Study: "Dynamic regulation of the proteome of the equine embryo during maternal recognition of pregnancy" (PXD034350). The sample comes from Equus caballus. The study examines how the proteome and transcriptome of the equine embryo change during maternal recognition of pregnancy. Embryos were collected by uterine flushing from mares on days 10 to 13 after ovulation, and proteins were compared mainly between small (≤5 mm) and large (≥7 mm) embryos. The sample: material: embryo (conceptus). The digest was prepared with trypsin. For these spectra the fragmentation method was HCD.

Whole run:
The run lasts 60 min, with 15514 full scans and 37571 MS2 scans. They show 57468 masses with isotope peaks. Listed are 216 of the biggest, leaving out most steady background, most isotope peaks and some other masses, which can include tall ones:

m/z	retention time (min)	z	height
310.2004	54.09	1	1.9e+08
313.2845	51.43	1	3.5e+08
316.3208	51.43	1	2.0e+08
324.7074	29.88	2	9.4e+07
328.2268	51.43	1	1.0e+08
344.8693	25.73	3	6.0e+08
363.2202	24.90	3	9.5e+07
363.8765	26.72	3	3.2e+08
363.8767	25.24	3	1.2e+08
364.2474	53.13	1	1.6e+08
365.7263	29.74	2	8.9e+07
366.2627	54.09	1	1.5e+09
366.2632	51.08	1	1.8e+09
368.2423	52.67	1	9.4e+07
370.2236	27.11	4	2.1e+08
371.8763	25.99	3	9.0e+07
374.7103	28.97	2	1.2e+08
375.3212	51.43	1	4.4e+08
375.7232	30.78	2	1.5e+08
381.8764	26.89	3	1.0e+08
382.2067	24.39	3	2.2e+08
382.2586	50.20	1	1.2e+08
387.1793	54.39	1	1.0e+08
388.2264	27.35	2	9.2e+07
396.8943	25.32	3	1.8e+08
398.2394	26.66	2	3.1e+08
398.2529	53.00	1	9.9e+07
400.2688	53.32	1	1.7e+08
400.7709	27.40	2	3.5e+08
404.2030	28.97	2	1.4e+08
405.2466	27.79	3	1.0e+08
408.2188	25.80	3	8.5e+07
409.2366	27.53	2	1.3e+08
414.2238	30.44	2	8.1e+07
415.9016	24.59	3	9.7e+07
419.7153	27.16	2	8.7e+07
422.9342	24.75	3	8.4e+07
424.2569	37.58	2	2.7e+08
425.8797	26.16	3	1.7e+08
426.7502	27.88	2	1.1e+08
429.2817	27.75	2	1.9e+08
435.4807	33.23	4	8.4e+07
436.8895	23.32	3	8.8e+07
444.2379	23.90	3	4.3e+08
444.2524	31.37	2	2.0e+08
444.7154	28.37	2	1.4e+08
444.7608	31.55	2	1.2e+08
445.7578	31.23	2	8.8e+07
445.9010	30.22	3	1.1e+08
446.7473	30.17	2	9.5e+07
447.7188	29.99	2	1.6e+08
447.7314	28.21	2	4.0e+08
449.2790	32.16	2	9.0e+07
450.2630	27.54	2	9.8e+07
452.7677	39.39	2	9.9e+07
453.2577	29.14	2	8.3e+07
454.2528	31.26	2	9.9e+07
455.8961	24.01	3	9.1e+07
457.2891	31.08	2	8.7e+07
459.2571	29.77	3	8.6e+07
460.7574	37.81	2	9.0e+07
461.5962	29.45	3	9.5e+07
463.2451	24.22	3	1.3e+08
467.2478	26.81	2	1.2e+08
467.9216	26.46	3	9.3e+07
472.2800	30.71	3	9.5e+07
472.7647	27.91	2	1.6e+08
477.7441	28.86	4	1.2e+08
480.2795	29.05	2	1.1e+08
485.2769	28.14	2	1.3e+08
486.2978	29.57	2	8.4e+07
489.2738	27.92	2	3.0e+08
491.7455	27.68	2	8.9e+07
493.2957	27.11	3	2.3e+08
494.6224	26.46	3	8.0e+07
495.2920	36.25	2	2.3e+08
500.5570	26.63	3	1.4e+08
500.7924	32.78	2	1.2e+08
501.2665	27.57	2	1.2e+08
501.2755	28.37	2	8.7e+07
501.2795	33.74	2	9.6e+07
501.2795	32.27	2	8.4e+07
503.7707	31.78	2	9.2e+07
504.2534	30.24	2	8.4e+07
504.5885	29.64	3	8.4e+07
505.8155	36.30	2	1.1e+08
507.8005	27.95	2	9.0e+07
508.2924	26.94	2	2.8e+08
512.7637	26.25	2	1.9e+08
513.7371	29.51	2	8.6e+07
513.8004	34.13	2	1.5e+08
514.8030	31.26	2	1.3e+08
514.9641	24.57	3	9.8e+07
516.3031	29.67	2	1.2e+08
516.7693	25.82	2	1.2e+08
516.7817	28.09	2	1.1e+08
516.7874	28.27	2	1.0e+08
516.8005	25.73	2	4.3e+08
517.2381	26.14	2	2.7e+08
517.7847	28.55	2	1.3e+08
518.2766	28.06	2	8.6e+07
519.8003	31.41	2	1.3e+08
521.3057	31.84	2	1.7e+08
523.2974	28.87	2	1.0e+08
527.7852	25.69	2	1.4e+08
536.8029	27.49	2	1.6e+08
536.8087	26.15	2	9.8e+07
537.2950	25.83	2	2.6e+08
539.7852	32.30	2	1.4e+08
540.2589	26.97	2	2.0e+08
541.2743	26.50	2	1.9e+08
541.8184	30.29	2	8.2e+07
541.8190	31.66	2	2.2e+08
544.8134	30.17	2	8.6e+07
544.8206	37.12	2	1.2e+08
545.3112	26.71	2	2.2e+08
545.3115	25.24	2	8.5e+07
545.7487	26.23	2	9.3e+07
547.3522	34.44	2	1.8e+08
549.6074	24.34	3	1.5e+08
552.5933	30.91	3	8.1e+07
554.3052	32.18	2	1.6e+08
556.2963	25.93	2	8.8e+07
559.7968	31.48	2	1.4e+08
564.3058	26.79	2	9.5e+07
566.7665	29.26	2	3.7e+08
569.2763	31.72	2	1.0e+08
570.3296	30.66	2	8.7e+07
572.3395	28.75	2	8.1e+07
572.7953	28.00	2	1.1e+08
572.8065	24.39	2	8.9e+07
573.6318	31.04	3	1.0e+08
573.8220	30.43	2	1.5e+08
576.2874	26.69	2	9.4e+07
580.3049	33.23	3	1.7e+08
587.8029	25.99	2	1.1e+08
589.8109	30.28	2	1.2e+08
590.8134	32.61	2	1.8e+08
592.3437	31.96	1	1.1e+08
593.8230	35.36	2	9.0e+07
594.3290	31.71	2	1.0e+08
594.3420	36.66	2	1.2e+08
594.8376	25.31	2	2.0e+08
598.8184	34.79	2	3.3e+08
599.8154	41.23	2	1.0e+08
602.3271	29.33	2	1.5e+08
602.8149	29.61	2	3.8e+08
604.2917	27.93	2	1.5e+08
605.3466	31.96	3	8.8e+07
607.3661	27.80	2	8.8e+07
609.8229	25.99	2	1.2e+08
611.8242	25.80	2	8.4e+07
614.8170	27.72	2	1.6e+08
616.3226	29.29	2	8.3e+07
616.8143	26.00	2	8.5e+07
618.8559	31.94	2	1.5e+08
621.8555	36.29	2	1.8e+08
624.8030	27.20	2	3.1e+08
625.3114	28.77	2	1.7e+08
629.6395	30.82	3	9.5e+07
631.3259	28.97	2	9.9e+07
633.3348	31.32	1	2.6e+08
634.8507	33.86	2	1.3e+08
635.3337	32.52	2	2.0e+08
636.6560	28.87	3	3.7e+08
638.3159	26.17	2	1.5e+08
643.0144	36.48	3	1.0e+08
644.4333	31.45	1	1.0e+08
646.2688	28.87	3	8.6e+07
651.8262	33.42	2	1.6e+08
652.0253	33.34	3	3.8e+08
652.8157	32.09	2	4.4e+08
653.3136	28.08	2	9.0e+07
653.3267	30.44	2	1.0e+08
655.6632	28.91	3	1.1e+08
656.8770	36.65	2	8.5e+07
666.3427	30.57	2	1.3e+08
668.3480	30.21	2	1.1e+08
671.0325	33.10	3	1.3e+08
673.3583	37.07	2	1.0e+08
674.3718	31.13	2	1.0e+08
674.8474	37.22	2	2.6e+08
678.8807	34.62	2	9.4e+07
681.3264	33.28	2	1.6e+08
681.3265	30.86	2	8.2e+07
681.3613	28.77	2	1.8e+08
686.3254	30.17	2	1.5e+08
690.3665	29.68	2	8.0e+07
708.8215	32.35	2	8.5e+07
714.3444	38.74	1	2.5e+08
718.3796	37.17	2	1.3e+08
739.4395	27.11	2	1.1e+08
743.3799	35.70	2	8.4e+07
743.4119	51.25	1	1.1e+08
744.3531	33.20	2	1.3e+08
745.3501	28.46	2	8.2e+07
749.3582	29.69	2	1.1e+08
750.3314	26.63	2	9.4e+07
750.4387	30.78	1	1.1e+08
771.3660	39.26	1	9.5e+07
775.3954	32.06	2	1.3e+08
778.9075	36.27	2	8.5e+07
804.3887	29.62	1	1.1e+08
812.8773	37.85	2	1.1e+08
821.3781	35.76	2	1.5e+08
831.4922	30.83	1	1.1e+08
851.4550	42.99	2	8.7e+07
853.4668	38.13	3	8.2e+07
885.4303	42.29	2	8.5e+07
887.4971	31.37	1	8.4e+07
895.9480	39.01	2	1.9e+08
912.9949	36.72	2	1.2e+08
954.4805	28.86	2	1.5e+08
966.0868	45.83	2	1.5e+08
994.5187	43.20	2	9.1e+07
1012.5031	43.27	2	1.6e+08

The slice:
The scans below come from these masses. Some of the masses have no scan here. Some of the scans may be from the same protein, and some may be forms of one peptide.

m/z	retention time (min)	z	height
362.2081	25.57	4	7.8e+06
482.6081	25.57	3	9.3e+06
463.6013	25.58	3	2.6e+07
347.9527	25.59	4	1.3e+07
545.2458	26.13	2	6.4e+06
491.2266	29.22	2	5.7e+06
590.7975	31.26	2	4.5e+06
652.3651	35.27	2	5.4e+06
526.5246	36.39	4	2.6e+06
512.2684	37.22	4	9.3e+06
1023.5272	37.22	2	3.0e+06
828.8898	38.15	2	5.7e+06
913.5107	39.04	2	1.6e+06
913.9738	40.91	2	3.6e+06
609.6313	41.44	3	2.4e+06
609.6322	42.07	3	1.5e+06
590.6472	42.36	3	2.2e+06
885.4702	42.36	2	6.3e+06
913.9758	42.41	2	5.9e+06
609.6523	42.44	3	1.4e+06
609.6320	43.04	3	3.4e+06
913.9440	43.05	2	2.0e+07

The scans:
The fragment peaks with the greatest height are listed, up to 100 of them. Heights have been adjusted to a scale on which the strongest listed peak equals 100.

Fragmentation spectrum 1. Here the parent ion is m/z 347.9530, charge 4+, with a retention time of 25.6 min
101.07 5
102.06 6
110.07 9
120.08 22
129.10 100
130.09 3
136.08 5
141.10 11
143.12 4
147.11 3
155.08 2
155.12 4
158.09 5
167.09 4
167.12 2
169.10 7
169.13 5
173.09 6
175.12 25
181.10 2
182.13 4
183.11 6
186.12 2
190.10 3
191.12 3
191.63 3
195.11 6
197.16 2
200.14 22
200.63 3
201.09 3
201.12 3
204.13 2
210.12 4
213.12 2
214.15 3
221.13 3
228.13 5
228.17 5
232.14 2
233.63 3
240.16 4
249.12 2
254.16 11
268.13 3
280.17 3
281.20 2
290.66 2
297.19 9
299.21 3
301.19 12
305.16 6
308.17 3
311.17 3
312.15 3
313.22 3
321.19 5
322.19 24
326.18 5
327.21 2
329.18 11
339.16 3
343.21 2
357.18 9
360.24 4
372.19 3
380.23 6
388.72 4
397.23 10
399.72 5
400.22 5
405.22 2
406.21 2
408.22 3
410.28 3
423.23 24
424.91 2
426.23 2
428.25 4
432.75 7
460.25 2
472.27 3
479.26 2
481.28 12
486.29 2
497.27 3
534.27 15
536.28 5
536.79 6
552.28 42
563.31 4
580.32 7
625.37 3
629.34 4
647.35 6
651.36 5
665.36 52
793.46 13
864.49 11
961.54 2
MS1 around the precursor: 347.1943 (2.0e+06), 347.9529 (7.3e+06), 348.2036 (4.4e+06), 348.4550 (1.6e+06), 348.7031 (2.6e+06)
Best hit: VKAEPAKIETFR [99%]
Protein: Phosphoglycerate kinase 1 (PGK1, P00559)
Peak identities:
  175.12 y1 +R
  322.19 y2 +F
  423.23 y3 +T
  552.28 y4 +E
  665.36 y5 +I
  793.46 y6 +K
  397.23 y6^2
  864.49 y7 +A
  432.75 y7^2
  961.54 y8 +P
  481.28 y8^2
  321.19 y8^3
  228.17 b2 +VK
  299.21 b3 +A
  428.25 b4 +E
  158.09 y1-NH3
  305.16 y2-NH3
  405.22 y3-H2O
  406.21 y3-NH3
  534.27 y4-H2O
  268.13 y4-NH3^2
  647.35 y5-H2O
  388.72 y6-NH3^2
  472.27 y8-H2O^2
  536.79 y9-H2O^2
  281.20 b3-H2O
  141.10 b3-H2O^2
  169.10 internal-PA
  173.09 internal-AE-CO
  200.14 internal-KA
  201.09 internal-AE
  221.13 internal-TF-CO
  249.12 internal-TF
  297.19 internal-PAK
  311.17 internal-KAE-H2O
  313.22 internal-AKI
  329.18 internal-KAE
  102.06 immonium E
  120.08 immonium F

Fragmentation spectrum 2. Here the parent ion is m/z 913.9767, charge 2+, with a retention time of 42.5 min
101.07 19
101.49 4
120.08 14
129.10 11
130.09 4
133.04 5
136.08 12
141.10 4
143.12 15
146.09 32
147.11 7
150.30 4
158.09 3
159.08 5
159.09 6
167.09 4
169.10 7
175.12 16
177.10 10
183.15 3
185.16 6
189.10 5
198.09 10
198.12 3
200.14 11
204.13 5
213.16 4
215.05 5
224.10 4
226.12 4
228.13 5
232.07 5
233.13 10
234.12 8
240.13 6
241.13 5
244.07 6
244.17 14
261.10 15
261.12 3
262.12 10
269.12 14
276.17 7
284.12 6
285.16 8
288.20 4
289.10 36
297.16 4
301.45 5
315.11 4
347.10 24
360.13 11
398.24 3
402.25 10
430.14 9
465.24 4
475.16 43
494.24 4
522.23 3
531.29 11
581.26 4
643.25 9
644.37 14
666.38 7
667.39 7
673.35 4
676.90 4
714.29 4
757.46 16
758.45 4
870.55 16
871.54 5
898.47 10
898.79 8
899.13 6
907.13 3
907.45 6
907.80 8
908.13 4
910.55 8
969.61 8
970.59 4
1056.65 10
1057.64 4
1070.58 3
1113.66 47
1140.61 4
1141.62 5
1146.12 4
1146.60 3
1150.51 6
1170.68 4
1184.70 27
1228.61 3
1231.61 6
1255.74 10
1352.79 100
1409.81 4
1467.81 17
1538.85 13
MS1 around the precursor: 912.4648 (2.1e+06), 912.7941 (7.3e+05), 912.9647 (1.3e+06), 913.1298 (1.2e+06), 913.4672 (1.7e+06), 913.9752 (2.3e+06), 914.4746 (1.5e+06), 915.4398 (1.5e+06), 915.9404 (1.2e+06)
Best hit: [Carbamidomethyl]-AC[Carbamidomethyl]ADPAAGSVILLENLR [90%]
Protein: Phosphoglycerate kinase 1 (PGK1, P00559)
Peak identities:
  175.12 y1 +R
  288.20 y2 +L
  402.25 y3 +N
  531.29 y4 +E
  644.37 y5 +L
  757.46 y6 +L
  870.55 y7 +I
  969.61 y8 +V
  1056.65 y9 +S
  1113.66 y10 +G
  1184.70 y11 +A
  1255.74 y12 +A
  1352.79 y13 +P
  676.90 y13^2
  1467.81 y14 +D
  1538.85 y15 +A
  289.10 b2 +[Carbamidomethyl]-AC[Carbamidomethyl]
  360.13 b3 +A
  475.16 b4 +D
  643.25 b6 +PA
  714.29 b7 +A
  158.09 y1-NH3
  101.07 a1
  261.10 a2
  141.10 internal-PA-CO
  169.10 internal-PA
  185.16 internal-VI-CO
  200.14 internal-NL-CO
  213.16 internal-VI
  228.13 internal-NL
  232.07 internal-C[Carbamidomethyl]A
  240.13 internal-PAA
  284.12 internal-ADP
  297.16 internal-PAAG
  347.10 internal-C[Carbamidomethyl]AD
  133.04 immonium C(cam)

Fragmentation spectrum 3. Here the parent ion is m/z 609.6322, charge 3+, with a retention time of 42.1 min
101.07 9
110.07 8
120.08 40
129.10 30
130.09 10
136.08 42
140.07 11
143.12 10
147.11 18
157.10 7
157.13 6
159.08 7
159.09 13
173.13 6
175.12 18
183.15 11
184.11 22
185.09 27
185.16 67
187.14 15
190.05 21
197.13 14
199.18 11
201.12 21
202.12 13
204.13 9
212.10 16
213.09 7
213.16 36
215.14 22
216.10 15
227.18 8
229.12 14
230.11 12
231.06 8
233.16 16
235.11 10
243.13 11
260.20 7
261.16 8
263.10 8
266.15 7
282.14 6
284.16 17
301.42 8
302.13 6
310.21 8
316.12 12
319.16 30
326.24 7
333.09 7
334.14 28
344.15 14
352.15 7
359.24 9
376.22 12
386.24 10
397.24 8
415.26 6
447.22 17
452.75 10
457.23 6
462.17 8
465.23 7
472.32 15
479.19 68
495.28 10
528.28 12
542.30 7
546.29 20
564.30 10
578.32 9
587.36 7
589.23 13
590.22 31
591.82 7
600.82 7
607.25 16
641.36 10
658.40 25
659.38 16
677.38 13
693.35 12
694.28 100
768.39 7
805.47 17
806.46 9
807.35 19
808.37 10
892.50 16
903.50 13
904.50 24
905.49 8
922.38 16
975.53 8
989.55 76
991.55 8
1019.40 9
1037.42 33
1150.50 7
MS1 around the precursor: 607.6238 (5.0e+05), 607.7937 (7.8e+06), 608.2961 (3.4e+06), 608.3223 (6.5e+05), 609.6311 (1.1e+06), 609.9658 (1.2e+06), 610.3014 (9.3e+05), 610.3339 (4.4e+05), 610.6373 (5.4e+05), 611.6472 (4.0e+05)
Best hit: LVYSTLIDDLSQC[Carbamidomethyl]D[Carbamidomethyl]K [75%]
Protein: Uncharacterized protein (A0A9L0S3A6), if the peptide is right
Peak identities:
  147.11 y1 +K
  319.16 y2 +D[Carbamidomethyl]
  479.19 y3 +C[Carbamidomethyl]
  607.25 y4 +Q
  694.28 y5 +S
  922.38 y7 +DL
  1037.42 y8 +D
  1150.50 y9 +I
  213.16 b2 +LV
  376.22 b3 +Y
  564.30 b5 +ST
  677.38 b6 +L
  905.49 b8 +ID
  129.10 y1-H2O
  130.09 y1-NH3
  302.13 y2-NH3
  462.17 y3-NH3
  589.23 y4-H2O
  590.22 y4-NH3
  1019.40 y8-H2O
  546.29 b5-H2O
  659.38 b6-H2O
  185.16 a2
  334.14 internal-YST-H2O
  344.15 internal-IDD
  352.15 internal-YST
  415.26 internal-STLI
  457.23 internal-LIDD
  465.23 internal-YSTL
  101.07 immonium Q
  136.08 immonium Y

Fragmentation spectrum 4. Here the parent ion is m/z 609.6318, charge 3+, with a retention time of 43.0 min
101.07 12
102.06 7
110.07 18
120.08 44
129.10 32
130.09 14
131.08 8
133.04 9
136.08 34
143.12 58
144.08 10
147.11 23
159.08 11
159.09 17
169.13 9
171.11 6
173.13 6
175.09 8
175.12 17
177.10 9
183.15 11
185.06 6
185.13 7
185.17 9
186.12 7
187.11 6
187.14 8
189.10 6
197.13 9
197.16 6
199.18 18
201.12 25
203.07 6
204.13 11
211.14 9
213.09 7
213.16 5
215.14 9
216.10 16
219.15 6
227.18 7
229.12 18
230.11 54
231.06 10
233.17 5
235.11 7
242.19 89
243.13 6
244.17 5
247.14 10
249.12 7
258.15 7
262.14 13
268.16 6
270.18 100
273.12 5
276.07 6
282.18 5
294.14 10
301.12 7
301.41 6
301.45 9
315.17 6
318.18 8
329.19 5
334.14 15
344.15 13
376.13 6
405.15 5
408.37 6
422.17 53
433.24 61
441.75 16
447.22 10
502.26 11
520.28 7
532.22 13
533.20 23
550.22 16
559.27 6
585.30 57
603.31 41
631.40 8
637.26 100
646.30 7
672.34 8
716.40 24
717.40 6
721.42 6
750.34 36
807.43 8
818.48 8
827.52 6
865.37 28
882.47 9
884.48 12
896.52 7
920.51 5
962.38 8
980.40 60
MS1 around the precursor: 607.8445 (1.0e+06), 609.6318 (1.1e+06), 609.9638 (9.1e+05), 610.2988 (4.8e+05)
Best hit: [Carbamidomethyl]-LVYSTLIDDLSQC[Carbamidomethyl]DK [90%]
Protein: Uncharacterized protein (A0A9L0S3A6)
Peak identities:
  147.11 y1 +K
  262.14 y2 +D
  422.17 y3 +C[Carbamidomethyl]
  550.22 y4 +Q
  637.26 y5 +S
  750.34 y6 +L
  865.37 y7 +D
  980.40 y8 +D
  171.11 b1 +[Carbamidomethyl]-L
  270.18 b2 +V
  433.24 b3 +Y
  520.28 b4 +S
  129.10 y1-H2O
  130.09 y1-NH3
  405.15 y3-NH3
  532.22 y4-H2O
  533.20 y4-NH3
  962.38 y8-H2O
  502.26 b4-H2O
  603.31 b5-H2O
  716.40 b6-H2O
  143.12 a1
  242.19 a2
  173.13 internal-LS-CO
  187.14 internal-TL-CO
  197.13 internal-TL-H2O
  199.18 internal-LI-CO
  201.12 internal-LS
  203.07 internal-DD-CO
  215.14 internal-TL
  216.10 internal-SQ
  227.18 internal-LI
  229.12 internal-ID
  231.06 internal-DD
  276.07 internal-C[Carbamidomethyl]D
  344.15 internal-IDD
  376.13 internal-SQC[Carbamidomethyl]
  101.07 immonium Q
  133.04 immonium C(cam)
  136.08 immonium Y

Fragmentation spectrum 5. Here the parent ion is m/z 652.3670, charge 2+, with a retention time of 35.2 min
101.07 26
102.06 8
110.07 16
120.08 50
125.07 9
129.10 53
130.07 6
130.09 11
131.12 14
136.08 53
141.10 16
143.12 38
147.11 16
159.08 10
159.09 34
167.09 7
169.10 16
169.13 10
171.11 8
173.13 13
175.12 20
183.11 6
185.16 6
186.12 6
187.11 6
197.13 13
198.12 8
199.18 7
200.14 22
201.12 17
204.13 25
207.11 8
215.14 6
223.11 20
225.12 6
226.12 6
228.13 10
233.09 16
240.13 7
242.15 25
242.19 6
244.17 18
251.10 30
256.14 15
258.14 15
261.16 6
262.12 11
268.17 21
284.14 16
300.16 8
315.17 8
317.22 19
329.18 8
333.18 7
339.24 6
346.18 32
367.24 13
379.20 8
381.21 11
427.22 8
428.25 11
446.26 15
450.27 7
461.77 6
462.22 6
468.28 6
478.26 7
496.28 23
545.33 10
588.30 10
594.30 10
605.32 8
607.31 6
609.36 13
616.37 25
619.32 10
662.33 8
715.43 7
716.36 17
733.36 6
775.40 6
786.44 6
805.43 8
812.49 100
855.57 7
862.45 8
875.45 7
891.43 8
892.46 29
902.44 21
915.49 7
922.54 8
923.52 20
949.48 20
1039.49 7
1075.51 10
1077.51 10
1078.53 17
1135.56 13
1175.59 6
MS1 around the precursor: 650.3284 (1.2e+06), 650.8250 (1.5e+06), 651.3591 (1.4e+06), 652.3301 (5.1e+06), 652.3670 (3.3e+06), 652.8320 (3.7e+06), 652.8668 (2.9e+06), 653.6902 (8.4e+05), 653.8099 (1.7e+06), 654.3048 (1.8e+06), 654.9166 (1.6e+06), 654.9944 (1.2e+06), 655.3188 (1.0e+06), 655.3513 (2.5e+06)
Best hit: YSLQPVAVE[Carbamidomethyl]LK [45%]; alternatively YSLQPVAVELK[Carbamidomethyl] [15%]
Protein: Phosphoglycerate kinase 1 (PGK1, P00559), if the peptide is right
Peak identities for the first candidate:
  147.11 y1 +K
  446.26 y3 +E[Carbamidomethyl]L
  545.33 y4 +V
  616.37 y5 +A
  715.43 y6 +V
  812.49 y7 +P
  251.10 b2 +YS
  129.10 y1-H2O
  130.09 y1-NH3
  242.19 y2-H2O
  428.25 y3-H2O
  922.54 y8-H2O
  923.52 y8-NH3
  461.77 y8-H2O^2
  233.09 b2-H2O
  346.18 b3-H2O
  223.11 a2
  268.17 internal-PVA
  329.18 internal-SLQ
  367.24 internal-PVAV
  101.07 immonium Q
  136.08 immonium Y

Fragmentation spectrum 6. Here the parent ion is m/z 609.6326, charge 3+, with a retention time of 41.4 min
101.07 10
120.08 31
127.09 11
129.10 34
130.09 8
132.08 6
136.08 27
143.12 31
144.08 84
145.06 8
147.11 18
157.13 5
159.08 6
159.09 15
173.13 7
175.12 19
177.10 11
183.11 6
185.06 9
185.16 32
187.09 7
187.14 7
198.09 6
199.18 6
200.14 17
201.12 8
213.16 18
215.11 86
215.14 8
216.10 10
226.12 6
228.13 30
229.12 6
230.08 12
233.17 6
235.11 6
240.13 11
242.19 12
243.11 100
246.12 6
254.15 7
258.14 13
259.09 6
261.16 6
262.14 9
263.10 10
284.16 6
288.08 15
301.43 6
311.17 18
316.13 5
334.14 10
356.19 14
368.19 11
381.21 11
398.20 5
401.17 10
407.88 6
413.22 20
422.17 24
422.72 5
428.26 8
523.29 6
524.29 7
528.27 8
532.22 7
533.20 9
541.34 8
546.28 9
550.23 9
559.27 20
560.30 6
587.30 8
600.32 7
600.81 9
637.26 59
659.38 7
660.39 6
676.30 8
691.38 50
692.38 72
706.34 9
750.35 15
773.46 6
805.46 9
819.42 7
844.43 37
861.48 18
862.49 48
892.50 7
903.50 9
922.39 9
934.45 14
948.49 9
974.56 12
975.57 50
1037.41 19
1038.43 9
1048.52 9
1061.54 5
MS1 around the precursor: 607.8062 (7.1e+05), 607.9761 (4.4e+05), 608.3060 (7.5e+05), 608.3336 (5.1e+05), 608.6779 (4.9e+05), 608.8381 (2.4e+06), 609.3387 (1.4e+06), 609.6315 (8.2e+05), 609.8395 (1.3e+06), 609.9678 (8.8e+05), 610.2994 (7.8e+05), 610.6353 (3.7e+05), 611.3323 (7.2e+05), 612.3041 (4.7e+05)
The same precursor as scan 4, but 2 min earlier. A modification may sit on another residue here, which would move the fragments between the two sites. Recurring here: scan 4's y1, y2, y3, y4, y5 and y6.
Best hit: LVYSTLIDD[Carbamidomethyl]LSQC[Carbamidomethyl]DK [80%]; alternatively LVYSTLID[Carbamidomethyl]DLSQC[Carbamidomethyl]DK [10%]
Protein: Uncharacterized protein (A0A9L0S3A6)
Peak identities for the first candidate:
  147.11 y1 +K
  262.14 y2 +D
  422.17 y3 +C[Carbamidomethyl]
  550.23 y4 +Q
  637.26 y5 +S
  750.35 y6 +L
  922.39 y7 +D[Carbamidomethyl]
  1037.41 y8 +D
  213.16 b2 +LV
  129.10 y1-H2O
  130.09 y1-NH3
  532.22 y4-H2O
  533.20 y4-NH3
  546.28 b5-H2O
  659.38 b6-H2O
  185.16 a2
  101.07 immonium Q
  136.08 immonium Y

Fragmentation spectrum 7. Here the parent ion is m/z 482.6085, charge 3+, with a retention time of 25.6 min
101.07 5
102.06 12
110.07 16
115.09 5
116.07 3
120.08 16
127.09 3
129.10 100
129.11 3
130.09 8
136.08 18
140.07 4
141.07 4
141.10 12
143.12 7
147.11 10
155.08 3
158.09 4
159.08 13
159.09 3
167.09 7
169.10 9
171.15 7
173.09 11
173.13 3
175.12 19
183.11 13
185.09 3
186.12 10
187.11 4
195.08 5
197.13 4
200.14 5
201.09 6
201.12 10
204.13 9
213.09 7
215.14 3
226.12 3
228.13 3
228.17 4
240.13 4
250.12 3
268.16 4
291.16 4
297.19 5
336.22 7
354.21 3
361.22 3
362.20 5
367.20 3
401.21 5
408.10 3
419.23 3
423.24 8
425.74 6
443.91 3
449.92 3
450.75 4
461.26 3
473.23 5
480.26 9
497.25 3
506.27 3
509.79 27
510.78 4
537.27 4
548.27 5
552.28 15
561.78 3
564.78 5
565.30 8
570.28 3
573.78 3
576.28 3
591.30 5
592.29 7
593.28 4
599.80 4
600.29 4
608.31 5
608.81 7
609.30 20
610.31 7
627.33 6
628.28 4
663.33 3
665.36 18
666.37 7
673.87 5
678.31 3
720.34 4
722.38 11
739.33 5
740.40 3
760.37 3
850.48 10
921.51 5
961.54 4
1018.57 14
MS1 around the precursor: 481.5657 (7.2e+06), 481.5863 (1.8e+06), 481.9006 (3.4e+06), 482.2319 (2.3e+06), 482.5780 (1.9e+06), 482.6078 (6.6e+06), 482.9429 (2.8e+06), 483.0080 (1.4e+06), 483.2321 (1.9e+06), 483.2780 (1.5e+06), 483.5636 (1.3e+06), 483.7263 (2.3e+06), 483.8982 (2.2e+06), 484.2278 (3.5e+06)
Best hit: VKAEPAKIE[Carbamidomethyl]TFR [50%]; alternatively VKAEPAK[Carbamidomethyl]IETFR [25%]
Protein: Phosphoglycerate kinase 1 (PGK1, P00559), if the peptide is right
Peak identities for the first candidate:
  175.12 y1 +R
  423.24 y3 +TF
  609.30 y4 +E[Carbamidomethyl]
  722.38 y5 +I
  850.48 y6 +K
  425.74 y6^2
  921.51 y7 +A
  461.26 y7^2
  1018.57 y8 +P
  509.79 y8^2
  673.87 y11^2 +KAE
  228.17 b2 +VK
  158.09 y1-NH3
  591.30 y4-H2O
  565.30 y9-H2O^2
  665.36 y11-NH3^2
  141.10 b3-H2O^2
  354.21 b7-NH3^2
  297.19 internal-PAK
  102.06 immonium E
  120.08 immonium F
  129.11 immonium R

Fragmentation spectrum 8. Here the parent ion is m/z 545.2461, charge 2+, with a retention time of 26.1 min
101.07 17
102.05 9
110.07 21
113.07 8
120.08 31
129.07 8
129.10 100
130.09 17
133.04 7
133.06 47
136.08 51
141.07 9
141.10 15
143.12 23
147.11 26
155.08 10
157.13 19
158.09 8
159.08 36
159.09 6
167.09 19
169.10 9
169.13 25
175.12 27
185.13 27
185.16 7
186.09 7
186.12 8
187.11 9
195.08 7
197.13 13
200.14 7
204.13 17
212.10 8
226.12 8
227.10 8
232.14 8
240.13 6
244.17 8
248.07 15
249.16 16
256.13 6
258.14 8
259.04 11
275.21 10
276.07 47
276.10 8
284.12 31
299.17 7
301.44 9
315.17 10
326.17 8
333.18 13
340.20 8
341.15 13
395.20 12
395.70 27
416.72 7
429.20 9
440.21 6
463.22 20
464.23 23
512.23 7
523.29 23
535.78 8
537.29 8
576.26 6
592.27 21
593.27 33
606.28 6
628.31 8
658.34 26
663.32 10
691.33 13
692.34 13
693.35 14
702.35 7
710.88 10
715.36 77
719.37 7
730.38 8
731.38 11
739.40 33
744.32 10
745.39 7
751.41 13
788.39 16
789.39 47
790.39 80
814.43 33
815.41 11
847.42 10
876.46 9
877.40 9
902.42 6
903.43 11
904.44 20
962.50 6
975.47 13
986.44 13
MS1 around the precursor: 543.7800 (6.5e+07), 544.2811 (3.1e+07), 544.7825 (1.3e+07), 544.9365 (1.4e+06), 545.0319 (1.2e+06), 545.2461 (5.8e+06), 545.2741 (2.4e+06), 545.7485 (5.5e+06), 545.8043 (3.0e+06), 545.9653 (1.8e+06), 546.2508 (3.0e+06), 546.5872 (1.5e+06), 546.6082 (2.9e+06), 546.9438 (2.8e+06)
Best hit: DC[Carbamidomethyl]VGPEVE[Carbamidomethyl]K [70%]
Protein: Phosphoglycerate kinase 1 (PGK1, P00559), if the peptide is right
Peak identities:
  147.11 y1 +K
  333.18 y2 +E[Carbamidomethyl]
  658.34 y5 +PEV
  715.36 y6 +G
  814.43 y7 +V
  276.07 b2 +DC[Carbamidomethyl]
  129.10 y1-H2O
  130.09 y1-NH3
  315.17 y2-H2O
  248.07 a2
  102.05 immonium E
  133.04 immonium C(cam)

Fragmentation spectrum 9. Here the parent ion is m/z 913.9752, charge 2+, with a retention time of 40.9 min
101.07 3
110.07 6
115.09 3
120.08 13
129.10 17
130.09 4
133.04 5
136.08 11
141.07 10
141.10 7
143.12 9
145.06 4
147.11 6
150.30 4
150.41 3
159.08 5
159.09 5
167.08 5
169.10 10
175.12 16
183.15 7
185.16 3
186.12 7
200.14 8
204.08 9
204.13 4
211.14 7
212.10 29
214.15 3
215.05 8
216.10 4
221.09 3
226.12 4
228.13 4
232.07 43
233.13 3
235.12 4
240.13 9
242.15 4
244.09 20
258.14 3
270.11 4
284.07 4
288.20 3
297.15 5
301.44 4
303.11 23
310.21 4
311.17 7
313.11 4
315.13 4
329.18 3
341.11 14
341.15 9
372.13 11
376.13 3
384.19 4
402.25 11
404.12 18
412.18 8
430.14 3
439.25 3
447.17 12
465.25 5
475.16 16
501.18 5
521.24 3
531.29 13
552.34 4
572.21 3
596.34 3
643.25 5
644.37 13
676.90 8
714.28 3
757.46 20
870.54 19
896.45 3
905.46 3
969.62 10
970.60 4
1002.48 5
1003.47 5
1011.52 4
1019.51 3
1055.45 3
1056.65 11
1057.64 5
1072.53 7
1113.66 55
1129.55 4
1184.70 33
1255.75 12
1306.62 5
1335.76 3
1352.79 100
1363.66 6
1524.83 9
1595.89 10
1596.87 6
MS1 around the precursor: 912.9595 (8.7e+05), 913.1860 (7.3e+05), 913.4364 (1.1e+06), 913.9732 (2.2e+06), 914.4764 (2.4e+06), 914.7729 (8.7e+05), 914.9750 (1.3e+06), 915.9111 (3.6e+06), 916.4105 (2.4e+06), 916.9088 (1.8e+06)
Same precursor as scan 2, but 2 min earlier. A modification may sit on another residue here, which would move the fragments between the two sites. The peaks in common include that scan's y6, y7, y8, y10, y11, y12, y13 and y13^2.
Best hit: AC[Carbamidomethyl]AD[Carbamidomethyl]PAAGSVILLENLR [90%]
Protein: Phosphoglycerate kinase 1 (PGK1, P00559)
Peak identities:
  175.12 y1 +R
  288.20 y2 +L
  402.25 y3 +N
  531.29 y4 +E
  644.37 y5 +L
  757.46 y6 +L
  870.54 y7 +I
  969.62 y8 +V
  1113.66 y10 +GS
  1184.70 y11 +A
  1255.75 y12 +A
  1352.79 y13 +P
  676.90 y13^2
  1524.83 y14 +D[Carbamidomethyl]
  1595.89 y15 +A
  232.07 b2 +AC[Carbamidomethyl]
  303.11 b3 +A
  475.16 b4 +D[Carbamidomethyl]
  572.21 b5 +P
  643.25 b6 +A
  714.28 b7 +A
  1335.76 y13-NH3
  204.08 a2
  447.17 a4
  905.46 precursor-NH3^2
  141.10 internal-PA-CO
  145.06 internal-GS
  169.10 internal-PA
  200.14 internal-NL-CO
  216.10 internal-AGS
  228.13 internal-NL
  240.13 internal-PAA
  244.09 internal-AD[Carbamidomethyl]
  270.11 internal-D[Carbamidomethyl]P
  297.15 internal-PAAG
  341.15 internal-AD[Carbamidomethyl]P
  404.12 internal-C[Carbamidomethyl]AD[Carbamidomethyl]
  412.18 internal-AD[Carbamidomethyl]PA
  501.18 internal-C[Carbamidomethyl]AD[Carbamidomethyl]P
  133.04 immonium C(cam)

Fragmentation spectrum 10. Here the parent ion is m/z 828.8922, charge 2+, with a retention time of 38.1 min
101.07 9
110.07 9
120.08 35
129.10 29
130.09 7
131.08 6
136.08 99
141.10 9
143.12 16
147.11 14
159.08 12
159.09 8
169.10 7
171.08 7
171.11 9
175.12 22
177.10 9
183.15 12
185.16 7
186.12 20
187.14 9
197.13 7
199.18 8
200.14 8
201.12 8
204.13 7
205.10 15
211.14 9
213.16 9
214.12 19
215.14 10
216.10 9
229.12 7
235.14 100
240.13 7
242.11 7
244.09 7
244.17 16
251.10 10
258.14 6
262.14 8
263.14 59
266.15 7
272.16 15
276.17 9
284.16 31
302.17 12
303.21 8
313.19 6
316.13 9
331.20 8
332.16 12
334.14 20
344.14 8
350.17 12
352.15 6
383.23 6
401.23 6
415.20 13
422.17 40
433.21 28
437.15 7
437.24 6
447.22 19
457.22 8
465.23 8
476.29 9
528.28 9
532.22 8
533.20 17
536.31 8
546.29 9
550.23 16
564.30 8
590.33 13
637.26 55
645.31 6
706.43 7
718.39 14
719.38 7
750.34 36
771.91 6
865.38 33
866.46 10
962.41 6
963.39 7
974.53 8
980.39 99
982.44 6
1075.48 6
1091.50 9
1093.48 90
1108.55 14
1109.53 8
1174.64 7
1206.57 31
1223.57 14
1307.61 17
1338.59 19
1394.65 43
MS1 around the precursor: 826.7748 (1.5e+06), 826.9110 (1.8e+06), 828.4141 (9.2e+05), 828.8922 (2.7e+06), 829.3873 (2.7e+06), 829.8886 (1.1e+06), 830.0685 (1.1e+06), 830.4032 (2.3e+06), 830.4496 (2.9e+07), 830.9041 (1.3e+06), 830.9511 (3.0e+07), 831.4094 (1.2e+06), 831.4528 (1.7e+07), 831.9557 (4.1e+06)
Against scan 4, the neutral mass is about 170.10 Da lighter. Recurring here: scan 4's y1, y2, y3, y4, y5, y6 and y8. Moved by the same mass: scan 4's b3 to 263.14 (b2 here), b4 to 350.17 (b3 here).
Best hit: VYSTLIDDLSQC[Carbamidomethyl]DK [99%]
Protein: Uncharacterized protein (A0A9L0S3A6)
Peak identities:
  147.11 y1 +K
  262.14 y2 +D
  422.17 y3 +C[Carbamidomethyl]
  550.23 y4 +Q
  637.26 y5 +S
  750.34 y6 +L
  980.39 y8 +DD
  1093.48 y9 +I
  1206.57 y10 +L
  1307.61 y11 +T
  1394.65 y12 +S
  263.14 b2 +VY
  350.17 b3 +S
  564.30 b5 +TL
  129.10 y1-H2O
  130.09 y1-NH3
  532.22 y4-H2O
  533.20 y4-NH3
  1075.48 y9-H2O
  645.31 y11-H2O^2
  332.16 b3-H2O
  433.21 b4-H2O
  546.29 b5-H2O
  235.14 a2
  536.31 a5
  187.14 internal-TL-CO
  197.13 internal-TL-H2O
  201.12 internal-LS
  215.14 internal-TL
  216.10 internal-SQ
  229.12 internal-ID
  251.10 internal-YS
  284.16 internal-STL-H2O
  302.17 internal-STL
  334.14 internal-YST-H2O
  344.14 internal-IDD
  352.15 internal-YST
  465.23 internal-YSTL
  101.07 immonium Q
  136.08 immonium Y

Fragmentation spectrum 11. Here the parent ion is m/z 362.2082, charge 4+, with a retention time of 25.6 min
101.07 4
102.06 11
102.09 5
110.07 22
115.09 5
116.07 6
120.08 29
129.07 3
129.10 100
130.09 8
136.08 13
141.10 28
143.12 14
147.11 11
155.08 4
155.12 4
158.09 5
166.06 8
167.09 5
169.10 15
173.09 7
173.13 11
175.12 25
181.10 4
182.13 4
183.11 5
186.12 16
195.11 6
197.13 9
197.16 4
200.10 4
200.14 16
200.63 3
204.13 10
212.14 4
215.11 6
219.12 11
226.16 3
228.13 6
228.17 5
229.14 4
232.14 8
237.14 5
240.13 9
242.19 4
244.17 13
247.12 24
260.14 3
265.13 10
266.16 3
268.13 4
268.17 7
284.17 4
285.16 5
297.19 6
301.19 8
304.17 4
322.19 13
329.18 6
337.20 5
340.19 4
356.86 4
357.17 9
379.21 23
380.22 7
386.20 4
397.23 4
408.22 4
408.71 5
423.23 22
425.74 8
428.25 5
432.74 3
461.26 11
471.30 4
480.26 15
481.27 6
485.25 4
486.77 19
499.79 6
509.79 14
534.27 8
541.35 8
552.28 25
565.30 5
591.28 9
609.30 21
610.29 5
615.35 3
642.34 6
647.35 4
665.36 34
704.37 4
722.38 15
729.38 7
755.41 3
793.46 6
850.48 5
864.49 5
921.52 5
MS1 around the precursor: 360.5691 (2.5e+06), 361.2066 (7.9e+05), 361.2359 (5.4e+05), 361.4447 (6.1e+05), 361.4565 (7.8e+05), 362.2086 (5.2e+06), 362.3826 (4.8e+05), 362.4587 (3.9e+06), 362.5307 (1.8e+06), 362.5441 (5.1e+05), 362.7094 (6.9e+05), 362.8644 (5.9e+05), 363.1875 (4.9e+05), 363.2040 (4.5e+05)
Best hit: VKAEPAKIE[Carbamidomethyl]TFR [50%]; alternatively VKAEPAK[Carbamidomethyl]IETFR [20%]
Protein: Phosphoglycerate kinase 1 (PGK1, P00559), if the peptide is right
Peak identities for the first candidate:
  175.12 y1 +R
  322.19 y2 +F
  423.23 y3 +T
  609.30 y4 +E[Carbamidomethyl]
  722.38 y5 +I
  850.48 y6 +K
  425.74 y6^2
  921.52 y7 +A
  461.26 y7^2
  509.79 y8^2 +P
  340.19 y8^3
  228.17 b2 +VK
  428.25 b4 +AE
  158.09 y1-NH3
  591.28 y4-H2O
  704.37 y5-H2O
  565.30 y9-H2O^2
  665.36 y11-NH3^2
  141.10 b3-H2O^2
  297.19 internal-PAK
  329.18 internal-KAE
  102.06 immonium E
  120.08 immonium F

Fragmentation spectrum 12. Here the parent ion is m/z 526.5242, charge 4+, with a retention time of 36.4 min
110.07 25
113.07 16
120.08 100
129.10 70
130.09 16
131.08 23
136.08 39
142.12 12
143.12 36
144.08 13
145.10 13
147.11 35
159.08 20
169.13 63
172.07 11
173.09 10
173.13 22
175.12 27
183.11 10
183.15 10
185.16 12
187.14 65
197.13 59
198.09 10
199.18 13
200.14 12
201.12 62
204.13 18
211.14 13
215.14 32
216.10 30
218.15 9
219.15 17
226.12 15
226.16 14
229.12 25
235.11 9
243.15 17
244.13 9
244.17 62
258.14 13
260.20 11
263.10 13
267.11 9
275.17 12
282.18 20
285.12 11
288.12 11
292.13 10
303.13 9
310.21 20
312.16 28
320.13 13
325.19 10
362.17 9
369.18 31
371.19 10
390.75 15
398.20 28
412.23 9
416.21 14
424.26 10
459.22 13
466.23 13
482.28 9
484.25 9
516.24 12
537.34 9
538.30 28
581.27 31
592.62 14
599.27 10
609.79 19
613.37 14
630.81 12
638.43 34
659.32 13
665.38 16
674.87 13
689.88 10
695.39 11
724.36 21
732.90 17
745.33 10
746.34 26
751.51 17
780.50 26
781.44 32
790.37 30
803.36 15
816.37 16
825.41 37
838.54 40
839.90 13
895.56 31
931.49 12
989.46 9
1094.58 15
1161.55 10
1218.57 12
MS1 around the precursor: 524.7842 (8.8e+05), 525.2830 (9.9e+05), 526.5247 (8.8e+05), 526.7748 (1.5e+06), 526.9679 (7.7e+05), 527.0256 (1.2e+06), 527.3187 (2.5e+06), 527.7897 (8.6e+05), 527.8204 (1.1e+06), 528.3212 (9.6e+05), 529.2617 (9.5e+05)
Best hit: ITLPVD[Carbamidomethyl]FVTADKFDEHAK [55%]; alternatively ITLPVDFVTADK[Carbamidomethyl]FDEHAK [10%]
Protein: a variant or close relative of Phosphoglycerate kinase 1 (PGK1, P00559), if the peptide is right
Peak identities for the first candidate:
  147.11 y1 +K
  218.15 y2 +A
  484.25 y4 +EH
  599.27 y5 +D
  746.34 y6 +F
  989.46 y8 +DK
  1161.55 y10 +TA
  581.27 y10^2
  630.81 y11^2 +V
  790.37 y13^2 +D[Carbamidomethyl]F
  839.90 y14^2 +V
  592.62 y15^3 +P
  215.14 b2 +IT
  129.10 y1-H2O
  130.09 y1-NH3
  200.14 y2-H2O
  201.12 y2-NH3
  466.23 y4-H2O
  197.13 b2-H2O
  310.21 b3-H2O
  187.14 a2
  288.12 internal-TAD
  369.18 internal-PVD[Carbamidomethyl]
  416.21 internal-TADK
  516.24 internal-PVD[Carbamidomethyl]F
  110.07 immonium H
  120.08 immonium F

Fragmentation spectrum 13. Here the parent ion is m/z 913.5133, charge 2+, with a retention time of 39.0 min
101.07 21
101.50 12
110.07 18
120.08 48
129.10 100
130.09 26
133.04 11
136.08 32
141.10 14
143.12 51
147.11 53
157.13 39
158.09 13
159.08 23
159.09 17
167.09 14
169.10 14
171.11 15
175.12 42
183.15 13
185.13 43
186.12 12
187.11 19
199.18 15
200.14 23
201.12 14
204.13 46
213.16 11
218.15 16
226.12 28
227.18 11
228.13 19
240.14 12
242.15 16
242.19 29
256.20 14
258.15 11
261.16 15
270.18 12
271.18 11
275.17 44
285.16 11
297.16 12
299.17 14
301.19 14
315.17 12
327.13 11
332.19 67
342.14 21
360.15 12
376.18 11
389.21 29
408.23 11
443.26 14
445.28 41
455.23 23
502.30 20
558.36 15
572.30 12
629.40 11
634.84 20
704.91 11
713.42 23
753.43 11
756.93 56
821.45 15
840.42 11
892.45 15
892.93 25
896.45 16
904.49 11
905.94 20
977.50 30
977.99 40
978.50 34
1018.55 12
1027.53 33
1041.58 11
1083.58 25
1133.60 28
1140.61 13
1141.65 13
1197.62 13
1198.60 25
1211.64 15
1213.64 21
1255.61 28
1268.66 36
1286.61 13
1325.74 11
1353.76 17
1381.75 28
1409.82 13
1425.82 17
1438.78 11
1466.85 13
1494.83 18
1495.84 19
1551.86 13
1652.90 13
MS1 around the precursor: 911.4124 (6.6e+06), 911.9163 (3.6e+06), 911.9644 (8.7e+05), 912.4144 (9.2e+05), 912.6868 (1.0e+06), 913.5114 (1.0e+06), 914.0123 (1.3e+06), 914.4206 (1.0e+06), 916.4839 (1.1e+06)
Best hit: ALESPE[Carbamidomethyl]RPFLAILGGAK [70%]
Protein: Phosphoglycerate kinase 1 (PGK1, P00559), if the peptide is right
Peak identities:
  147.11 y1 +K
  218.15 y2 +A
  275.17 y3 +G
  332.19 y4 +G
  445.28 y5 +L
  558.36 y6 +I
  629.40 y7 +A
  1425.82 y13
  713.42 y13^2
  756.93 y14^2 +S
  821.45 y15^2 +E
  185.13 b2 +AL
  840.42 b7
  1197.62 b10 +PFL
  1268.66 b11 +A
  634.84 b11^2
  1381.75 b12 +I
  1494.83 b13 +L
  1551.86 b14 +G
  129.10 y1-H2O
  130.09 y1-NH3
  200.14 y2-H2O
  201.12 y2-NH3
  258.15 y3-NH3
  315.17 y4-NH3
  704.91 y13-NH3^2
  1495.84 y14-NH3
  157.13 a2
  1353.76 a12
  1466.85 a13
  228.13 internal-LGG
  299.17 internal-LGGA
  120.08 immonium F

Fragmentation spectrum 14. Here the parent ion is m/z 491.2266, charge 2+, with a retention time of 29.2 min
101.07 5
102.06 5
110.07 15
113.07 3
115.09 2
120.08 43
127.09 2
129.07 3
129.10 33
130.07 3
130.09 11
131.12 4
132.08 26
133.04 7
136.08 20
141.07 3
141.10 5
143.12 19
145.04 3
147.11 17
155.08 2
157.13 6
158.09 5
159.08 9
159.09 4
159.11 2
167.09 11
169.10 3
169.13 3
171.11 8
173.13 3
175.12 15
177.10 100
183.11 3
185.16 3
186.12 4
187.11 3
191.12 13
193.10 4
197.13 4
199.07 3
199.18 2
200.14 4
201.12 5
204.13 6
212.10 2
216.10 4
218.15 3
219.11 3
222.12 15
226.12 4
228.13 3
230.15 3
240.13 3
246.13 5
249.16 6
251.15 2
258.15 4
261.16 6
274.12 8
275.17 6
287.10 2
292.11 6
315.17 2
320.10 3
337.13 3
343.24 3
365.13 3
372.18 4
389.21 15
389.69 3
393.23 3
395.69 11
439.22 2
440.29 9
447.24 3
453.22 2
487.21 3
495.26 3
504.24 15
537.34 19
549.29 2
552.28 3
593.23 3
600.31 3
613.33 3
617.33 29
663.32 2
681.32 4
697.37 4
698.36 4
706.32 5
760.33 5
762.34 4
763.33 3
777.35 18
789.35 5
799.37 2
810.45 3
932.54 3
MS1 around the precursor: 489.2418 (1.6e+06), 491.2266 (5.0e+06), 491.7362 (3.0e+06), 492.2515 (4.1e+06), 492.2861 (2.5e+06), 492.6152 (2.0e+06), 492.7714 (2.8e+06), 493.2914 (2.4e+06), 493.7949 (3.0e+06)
Best hit: [Carbamidomethyl]-FC[Carbamidomethyl]LDNGAK [90%]
Protein: Phosphoglycerate kinase 1 (PGK1, P00559)
Peak identities:
  147.11 y1 +K
  218.15 y2 +A
  275.17 y3 +G
  389.21 y4 +N
  504.24 y5 +D
  617.33 y6 +L
  777.35 y7 +C[Carbamidomethyl]
  365.13 b2 +[Carbamidomethyl]-FC[Carbamidomethyl]
  593.23 b4 +LD
  129.10 y1-H2O
  130.09 y1-NH3
  200.14 y2-H2O
  201.12 y2-NH3
  258.15 y3-NH3
  372.18 y4-NH3
  487.21 y5-NH3
  600.31 y6-NH3
  760.33 y7-NH3
  177.10 a1
  337.13 a2
  287.10 internal-DNG
  120.08 immonium F
  133.04 immonium C(cam)

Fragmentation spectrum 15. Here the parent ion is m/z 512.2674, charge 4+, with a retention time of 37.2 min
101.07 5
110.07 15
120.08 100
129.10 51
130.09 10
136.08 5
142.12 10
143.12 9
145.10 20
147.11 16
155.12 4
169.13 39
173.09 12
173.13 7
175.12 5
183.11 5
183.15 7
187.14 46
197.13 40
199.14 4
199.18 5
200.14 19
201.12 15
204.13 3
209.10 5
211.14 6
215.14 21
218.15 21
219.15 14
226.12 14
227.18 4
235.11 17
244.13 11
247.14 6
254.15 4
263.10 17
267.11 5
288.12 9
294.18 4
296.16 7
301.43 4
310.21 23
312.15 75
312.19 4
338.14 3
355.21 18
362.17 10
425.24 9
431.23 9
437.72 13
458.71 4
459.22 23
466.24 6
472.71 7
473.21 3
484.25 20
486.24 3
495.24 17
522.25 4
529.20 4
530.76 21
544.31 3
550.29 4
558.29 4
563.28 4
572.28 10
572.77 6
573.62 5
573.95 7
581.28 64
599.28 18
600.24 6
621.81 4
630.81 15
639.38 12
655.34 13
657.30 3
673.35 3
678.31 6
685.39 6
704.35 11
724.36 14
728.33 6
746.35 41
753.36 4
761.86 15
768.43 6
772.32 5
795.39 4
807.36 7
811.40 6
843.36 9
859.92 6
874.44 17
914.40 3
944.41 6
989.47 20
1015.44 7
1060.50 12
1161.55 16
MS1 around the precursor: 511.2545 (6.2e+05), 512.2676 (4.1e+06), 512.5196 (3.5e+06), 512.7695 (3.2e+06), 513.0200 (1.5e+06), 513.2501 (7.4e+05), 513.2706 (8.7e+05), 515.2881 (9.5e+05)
Best hit: ITLPVDFVTADKFDEHAK [99%]
Protein: a variant or close relative of Phosphoglycerate kinase 1 (PGK1, P00559)
Peak identities:
  147.11 y1 +K
  218.15 y2 +A
  355.21 y3 +H
  484.25 y4 +E
  599.28 y5 +D
  746.35 y6 +F
  874.44 y7 +K
  437.72 y7^2
  989.47 y8 +D
  495.24 y8^2
  1060.50 y9 +A
  530.76 y9^2
  1161.55 y10 +T
  581.28 y10^2
  630.81 y11^2 +V
  704.35 y12^2 +F
  761.86 y13^2 +D
  811.40 y14^2 +V
  859.92 y15^2 +P
  573.62 y15^3
  215.14 b2 +IT
  639.38 b6
  129.10 y1-H2O
  130.09 y1-NH3
  200.14 y2-H2O
  201.12 y2-NH3
  466.24 y4-H2O
  728.33 y6-H2O
  486.24 y8-H2O^2
  621.81 y11-H2O^2
  197.13 b2-H2O
  310.21 b3-H2O
  768.43 b7-H2O
  187.14 a2
  145.10 internal-TA-CO
  173.09 internal-TA
  183.15 internal-LP-CO
  209.10 internal-HA
  211.14 internal-LP
  219.15 internal-FV-CO
  235.11 internal-DF-CO
  244.13 internal-DK
  247.14 internal-FV
  263.10 internal-DF
  267.11 internal-EH
  288.12 internal-TAD
  294.18 internal-TLP-H2O
  312.15 internal-PVD
  312.19 internal-TLP
  338.14 internal-EHA
  362.17 internal-VDF
  425.24 internal-LPVD
  459.22 internal-PVDF
  529.20 internal-FDEH
  558.29 internal-PVDFV
  110.07 immonium H
  120.08 immonium F
  573.95 y15^3 M+1

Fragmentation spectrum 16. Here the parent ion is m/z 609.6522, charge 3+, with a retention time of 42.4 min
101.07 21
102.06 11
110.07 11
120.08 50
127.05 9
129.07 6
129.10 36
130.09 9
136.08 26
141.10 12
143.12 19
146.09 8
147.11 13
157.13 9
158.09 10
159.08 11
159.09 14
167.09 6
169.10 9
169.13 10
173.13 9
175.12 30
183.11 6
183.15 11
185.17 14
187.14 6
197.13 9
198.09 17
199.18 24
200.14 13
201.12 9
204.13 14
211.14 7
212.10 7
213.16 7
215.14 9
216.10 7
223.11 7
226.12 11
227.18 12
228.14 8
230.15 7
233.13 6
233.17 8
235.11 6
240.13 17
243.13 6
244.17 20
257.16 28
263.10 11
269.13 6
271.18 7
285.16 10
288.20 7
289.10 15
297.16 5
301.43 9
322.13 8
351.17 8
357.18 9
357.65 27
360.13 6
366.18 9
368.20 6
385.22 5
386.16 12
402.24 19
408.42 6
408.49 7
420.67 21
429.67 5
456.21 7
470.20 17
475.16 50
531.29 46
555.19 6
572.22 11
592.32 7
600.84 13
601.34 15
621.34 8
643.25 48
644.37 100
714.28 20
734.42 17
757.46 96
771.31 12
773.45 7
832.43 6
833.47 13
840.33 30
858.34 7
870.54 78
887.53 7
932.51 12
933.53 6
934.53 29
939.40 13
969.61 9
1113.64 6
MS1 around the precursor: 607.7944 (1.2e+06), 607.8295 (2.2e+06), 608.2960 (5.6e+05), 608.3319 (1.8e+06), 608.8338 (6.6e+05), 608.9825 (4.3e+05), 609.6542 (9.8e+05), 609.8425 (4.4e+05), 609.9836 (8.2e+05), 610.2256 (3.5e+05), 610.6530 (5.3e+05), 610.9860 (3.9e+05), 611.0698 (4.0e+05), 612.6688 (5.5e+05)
Same neutral mass as scan 9, in a different charge state, but 2 min later. A modification may sit on another residue here, which would move the fragments between the two sites. Shared peaks include scan 9's y1, y2, y3, y4, y5, y6, y7 and y8.
Best hit: [Carbamidomethyl]-AC[Carbamidomethyl]ADPAAGSVILLENLR [85%]
Protein: Phosphoglycerate kinase 1 (PGK1, P00559)
Peak identities:
  175.12 y1 +R
  288.20 y2 +L
  402.24 y3 +N
  531.29 y4 +E
  644.37 y5 +L
  757.46 y6 +L
  870.54 y7 +I
  969.61 y8 +V
  734.42 y14^2
  129.07 b1 +[Carbamidomethyl]-A
  289.10 b2 +C[Carbamidomethyl]
  360.13 b3 +A
  475.16 b4 +D
  572.22 b5 +P
  643.25 b6 +A
  714.28 b7 +A
  771.31 b8 +G
  858.34 b9 +S
  158.09 y1-NH3
  271.18 y2-NH3
  385.22 y3-NH3
  840.33 b9-H2O
  939.40 b10-H2O
  101.07 a1
  141.10 internal-PA-CO
  169.10 internal-PA
  185.17 internal-VI-CO
  198.09 internal-AGS-H2O
  199.18 internal-IL-CO
  200.14 internal-NL-CO
  213.16 internal-VI
  215.14 internal-LE-CO
  216.10 internal-AGS
  227.18 internal-IL
  228.14 internal-NL
  240.13 internal-PAA
  243.13 internal-LE
  297.16 internal-PAAG
  357.18 internal-LEN
  102.06 immonium E

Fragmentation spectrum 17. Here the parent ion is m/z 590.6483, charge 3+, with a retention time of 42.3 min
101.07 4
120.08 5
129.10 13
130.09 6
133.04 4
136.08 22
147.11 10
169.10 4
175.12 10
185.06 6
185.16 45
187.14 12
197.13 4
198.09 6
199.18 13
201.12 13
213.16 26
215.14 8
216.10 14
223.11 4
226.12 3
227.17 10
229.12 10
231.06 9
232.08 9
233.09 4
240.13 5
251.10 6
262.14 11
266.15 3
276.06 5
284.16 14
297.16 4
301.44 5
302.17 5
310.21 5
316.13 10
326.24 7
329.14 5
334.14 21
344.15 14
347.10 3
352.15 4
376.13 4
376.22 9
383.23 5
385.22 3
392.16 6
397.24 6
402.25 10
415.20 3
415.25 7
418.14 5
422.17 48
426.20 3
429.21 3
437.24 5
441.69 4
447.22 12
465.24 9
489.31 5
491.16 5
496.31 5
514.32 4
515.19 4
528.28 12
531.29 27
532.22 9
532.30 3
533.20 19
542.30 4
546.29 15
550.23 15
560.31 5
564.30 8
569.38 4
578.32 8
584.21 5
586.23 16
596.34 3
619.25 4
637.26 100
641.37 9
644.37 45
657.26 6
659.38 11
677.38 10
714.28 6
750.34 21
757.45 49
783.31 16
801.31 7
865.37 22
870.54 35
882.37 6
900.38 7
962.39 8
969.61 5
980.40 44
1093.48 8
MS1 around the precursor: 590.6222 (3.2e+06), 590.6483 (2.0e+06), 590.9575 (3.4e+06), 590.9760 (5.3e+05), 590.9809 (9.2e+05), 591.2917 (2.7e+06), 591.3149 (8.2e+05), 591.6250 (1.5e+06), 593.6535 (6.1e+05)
Relative to scan 16, this peptide measures about 57.01 Da lighter. The peaks in common include that scan's y1, y3, y4, y5, y6, y7 and y8. Shifted by that mass: that scan's b5 to 515.19, b6 to 586.23, b7 to 657.26, b8 to 714.28, b9 to 801.31.
Best hit: AC[Carbamidomethyl]ADPAAGSVILLENLR [90%]
Protein: Phosphoglycerate kinase 1 (PGK1, P00559)
Peak identities:
  175.12 y1 +R
  402.25 y3 +NL
  531.29 y4 +E
  266.15 y4^2
  644.37 y5 +L
  757.45 y6 +L
  870.54 y7 +I
  969.61 y8 +V
  232.08 b2 +AC[Carbamidomethyl]
  418.14 b4 +AD
  515.19 b5 +P
  586.23 b6 +A
  657.26 b7 +A
  714.28 b8 +G
  801.31 b9 +S
  900.38 b10 +V
  385.22 y3-NH3
  783.31 b9-H2O
  882.37 b10-H2O
  198.09 internal-AGS-H2O
  216.10 internal-AGS
  240.13 internal-PAA
  297.16 internal-PAAG
  326.24 internal-VIL
  347.10 internal-C[Carbamidomethyl]AD
  133.04 immonium C(cam)
Likely interfering peptide: LVYSTLIDDLSQC[Carbamidomethyl]DK/3 at m/z 590.63, with y1 147.11, b2 213.16, y2 262.14, b3 376.22, y3 422.17, y4 550.23, b5 564.30, y5 637.26, b6 677.38, y6 750.34, y7 865.37, y8 980.40, y9 1093.48

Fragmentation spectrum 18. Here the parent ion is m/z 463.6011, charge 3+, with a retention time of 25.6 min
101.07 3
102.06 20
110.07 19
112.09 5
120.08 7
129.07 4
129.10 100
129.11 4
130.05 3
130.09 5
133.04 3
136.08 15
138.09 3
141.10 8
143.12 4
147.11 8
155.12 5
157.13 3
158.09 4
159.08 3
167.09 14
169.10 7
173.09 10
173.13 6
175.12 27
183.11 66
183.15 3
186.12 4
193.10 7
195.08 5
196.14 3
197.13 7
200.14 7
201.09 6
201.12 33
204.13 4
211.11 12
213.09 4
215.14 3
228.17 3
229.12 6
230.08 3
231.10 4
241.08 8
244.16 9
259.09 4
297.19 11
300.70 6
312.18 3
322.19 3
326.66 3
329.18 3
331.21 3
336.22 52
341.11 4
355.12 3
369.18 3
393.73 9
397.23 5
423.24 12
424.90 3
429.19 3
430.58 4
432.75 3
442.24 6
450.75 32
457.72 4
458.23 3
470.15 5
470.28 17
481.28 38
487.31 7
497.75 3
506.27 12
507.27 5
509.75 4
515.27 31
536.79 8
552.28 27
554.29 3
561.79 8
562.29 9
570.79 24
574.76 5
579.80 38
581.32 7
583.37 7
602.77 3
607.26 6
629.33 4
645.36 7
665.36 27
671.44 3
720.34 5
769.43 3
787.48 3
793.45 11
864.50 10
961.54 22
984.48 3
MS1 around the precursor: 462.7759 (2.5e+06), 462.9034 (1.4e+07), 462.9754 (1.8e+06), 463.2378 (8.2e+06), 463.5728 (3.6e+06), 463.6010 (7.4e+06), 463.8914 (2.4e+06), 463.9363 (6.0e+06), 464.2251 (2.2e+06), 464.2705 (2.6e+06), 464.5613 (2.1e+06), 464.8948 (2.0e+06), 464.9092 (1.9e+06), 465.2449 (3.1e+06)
Same neutral mass as scan 1, at another charge and at about the same time. Recurring here: that scan's y4, y5, y6, y6^2, y7, y7^2, y8 and y8^2.
Best hit: VKAEPAKIETFR [99%]
Protein: Phosphoglycerate kinase 1 (PGK1, P00559)
Peak identities:
  175.12 y1 +R
  322.19 y2 +F
  423.24 y3 +T
  552.28 y4 +E
  665.36 y5 +I
  793.45 y6 +K
  397.23 y6^2
  864.50 y7 +A
  432.75 y7^2
  961.54 y8 +P
  481.28 y8^2
  581.32 y10^2 +AE
  645.36 y11^2 +K
  430.58 y11^3
  228.17 b2 +VK
  158.09 y1-NH3
  536.79 y9-H2O^2
  141.10 b3-H2O^2
  297.19 internal-PAK
  329.18 internal-KAE
  102.06 immonium E
  112.09 immonium R-NH3
  120.08 immonium F
  129.11 immonium R

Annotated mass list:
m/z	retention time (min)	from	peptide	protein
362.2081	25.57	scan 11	VKAEPAKIE[Carbamidomethyl]TFR (only a guess)	PGK1, if the peptide is right
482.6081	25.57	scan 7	VKAEPAKIE[Carbamidomethyl]TFR (only a guess)	PGK1, if the peptide is right
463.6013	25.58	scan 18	VKAEPAKIETFR	PGK1
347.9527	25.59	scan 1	VKAEPAKIETFR	PGK1
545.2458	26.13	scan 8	DC[Carbamidomethyl]VGPEVE[Carbamidomethyl]K (uncertain)	PGK1, if the peptide is right
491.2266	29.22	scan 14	[Carbamidomethyl]-FC[Carbamidomethyl]LDNGAK	PGK1
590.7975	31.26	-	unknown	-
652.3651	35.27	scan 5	YSLQPVAVE[Carbamidomethyl]LK (only a guess)	PGK1, if the peptide is right
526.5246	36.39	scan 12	ITLPVD[Carbamidomethyl]FVTADKFDEHAK (uncertain)	a variant or close relative of PGK1, if the peptide is right
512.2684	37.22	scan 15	ITLPVDFVTADKFDEHAK	a variant or close relative of PGK1
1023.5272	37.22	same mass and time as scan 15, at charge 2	ITLPVDFVTADKFDEHAK	a variant or close relative of PGK1
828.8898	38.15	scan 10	VYSTLIDDLSQC[Carbamidomethyl]DK	Uncharacterized protein (A0A9L0S3A6)
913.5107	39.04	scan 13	ALESPE[Carbamidomethyl]RPFLAILGGAK (uncertain)	PGK1, if the peptide is right
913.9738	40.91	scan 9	AC[Carbamidomethyl]AD[Carbamidomethyl]PAAGSVILLENLR	PGK1
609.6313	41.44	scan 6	LVYSTLIDD[Carbamidomethyl]LSQC[Carbamidomethyl]DK (site uncertain)	Uncharacterized protein (A0A9L0S3A6)
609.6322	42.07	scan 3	LVYSTLIDDLSQC[Carbamidomethyl]D[Carbamidomethyl]K (uncertain)	Uncharacterized protein (A0A9L0S3A6), if the peptide is right
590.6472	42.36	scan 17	AC[Carbamidomethyl]ADPAAGSVILLENLR	PGK1
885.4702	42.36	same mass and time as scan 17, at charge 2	AC[Carbamidomethyl]ADPAAGSVILLENLR	PGK1
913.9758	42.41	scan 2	[Carbamidomethyl]-AC[Carbamidomethyl]ADPAAGSVILLENLR	PGK1
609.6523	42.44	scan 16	[Carbamidomethyl]-AC[Carbamidomethyl]ADPAAGSVILLENLR	PGK1
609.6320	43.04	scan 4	[Carbamidomethyl]-LVYSTLIDDLSQC[Carbamidomethyl]DK	Uncharacterized protein (A0A9L0S3A6)
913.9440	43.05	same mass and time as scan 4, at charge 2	[Carbamidomethyl]-LVYSTLIDDLSQC[Carbamidomethyl]DK	Uncharacterized protein (A0A9L0S3A6)

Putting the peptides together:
- Scans 1, 2, 9, 14, 15, 16, 17 and 18: 4 peptides of Phosphoglycerate kinase 1 (PGK1, P00559) or of its close relatives. Scans 5, 7, 8, 11, 12 and 13 may belong here too.
- Scans 4, 6 and 10: 2 peptides of Uncharacterized protein (A0A9L0S3A6). These scans cover residues 154-168 of its 535 residues. Scan 3 may belong here too.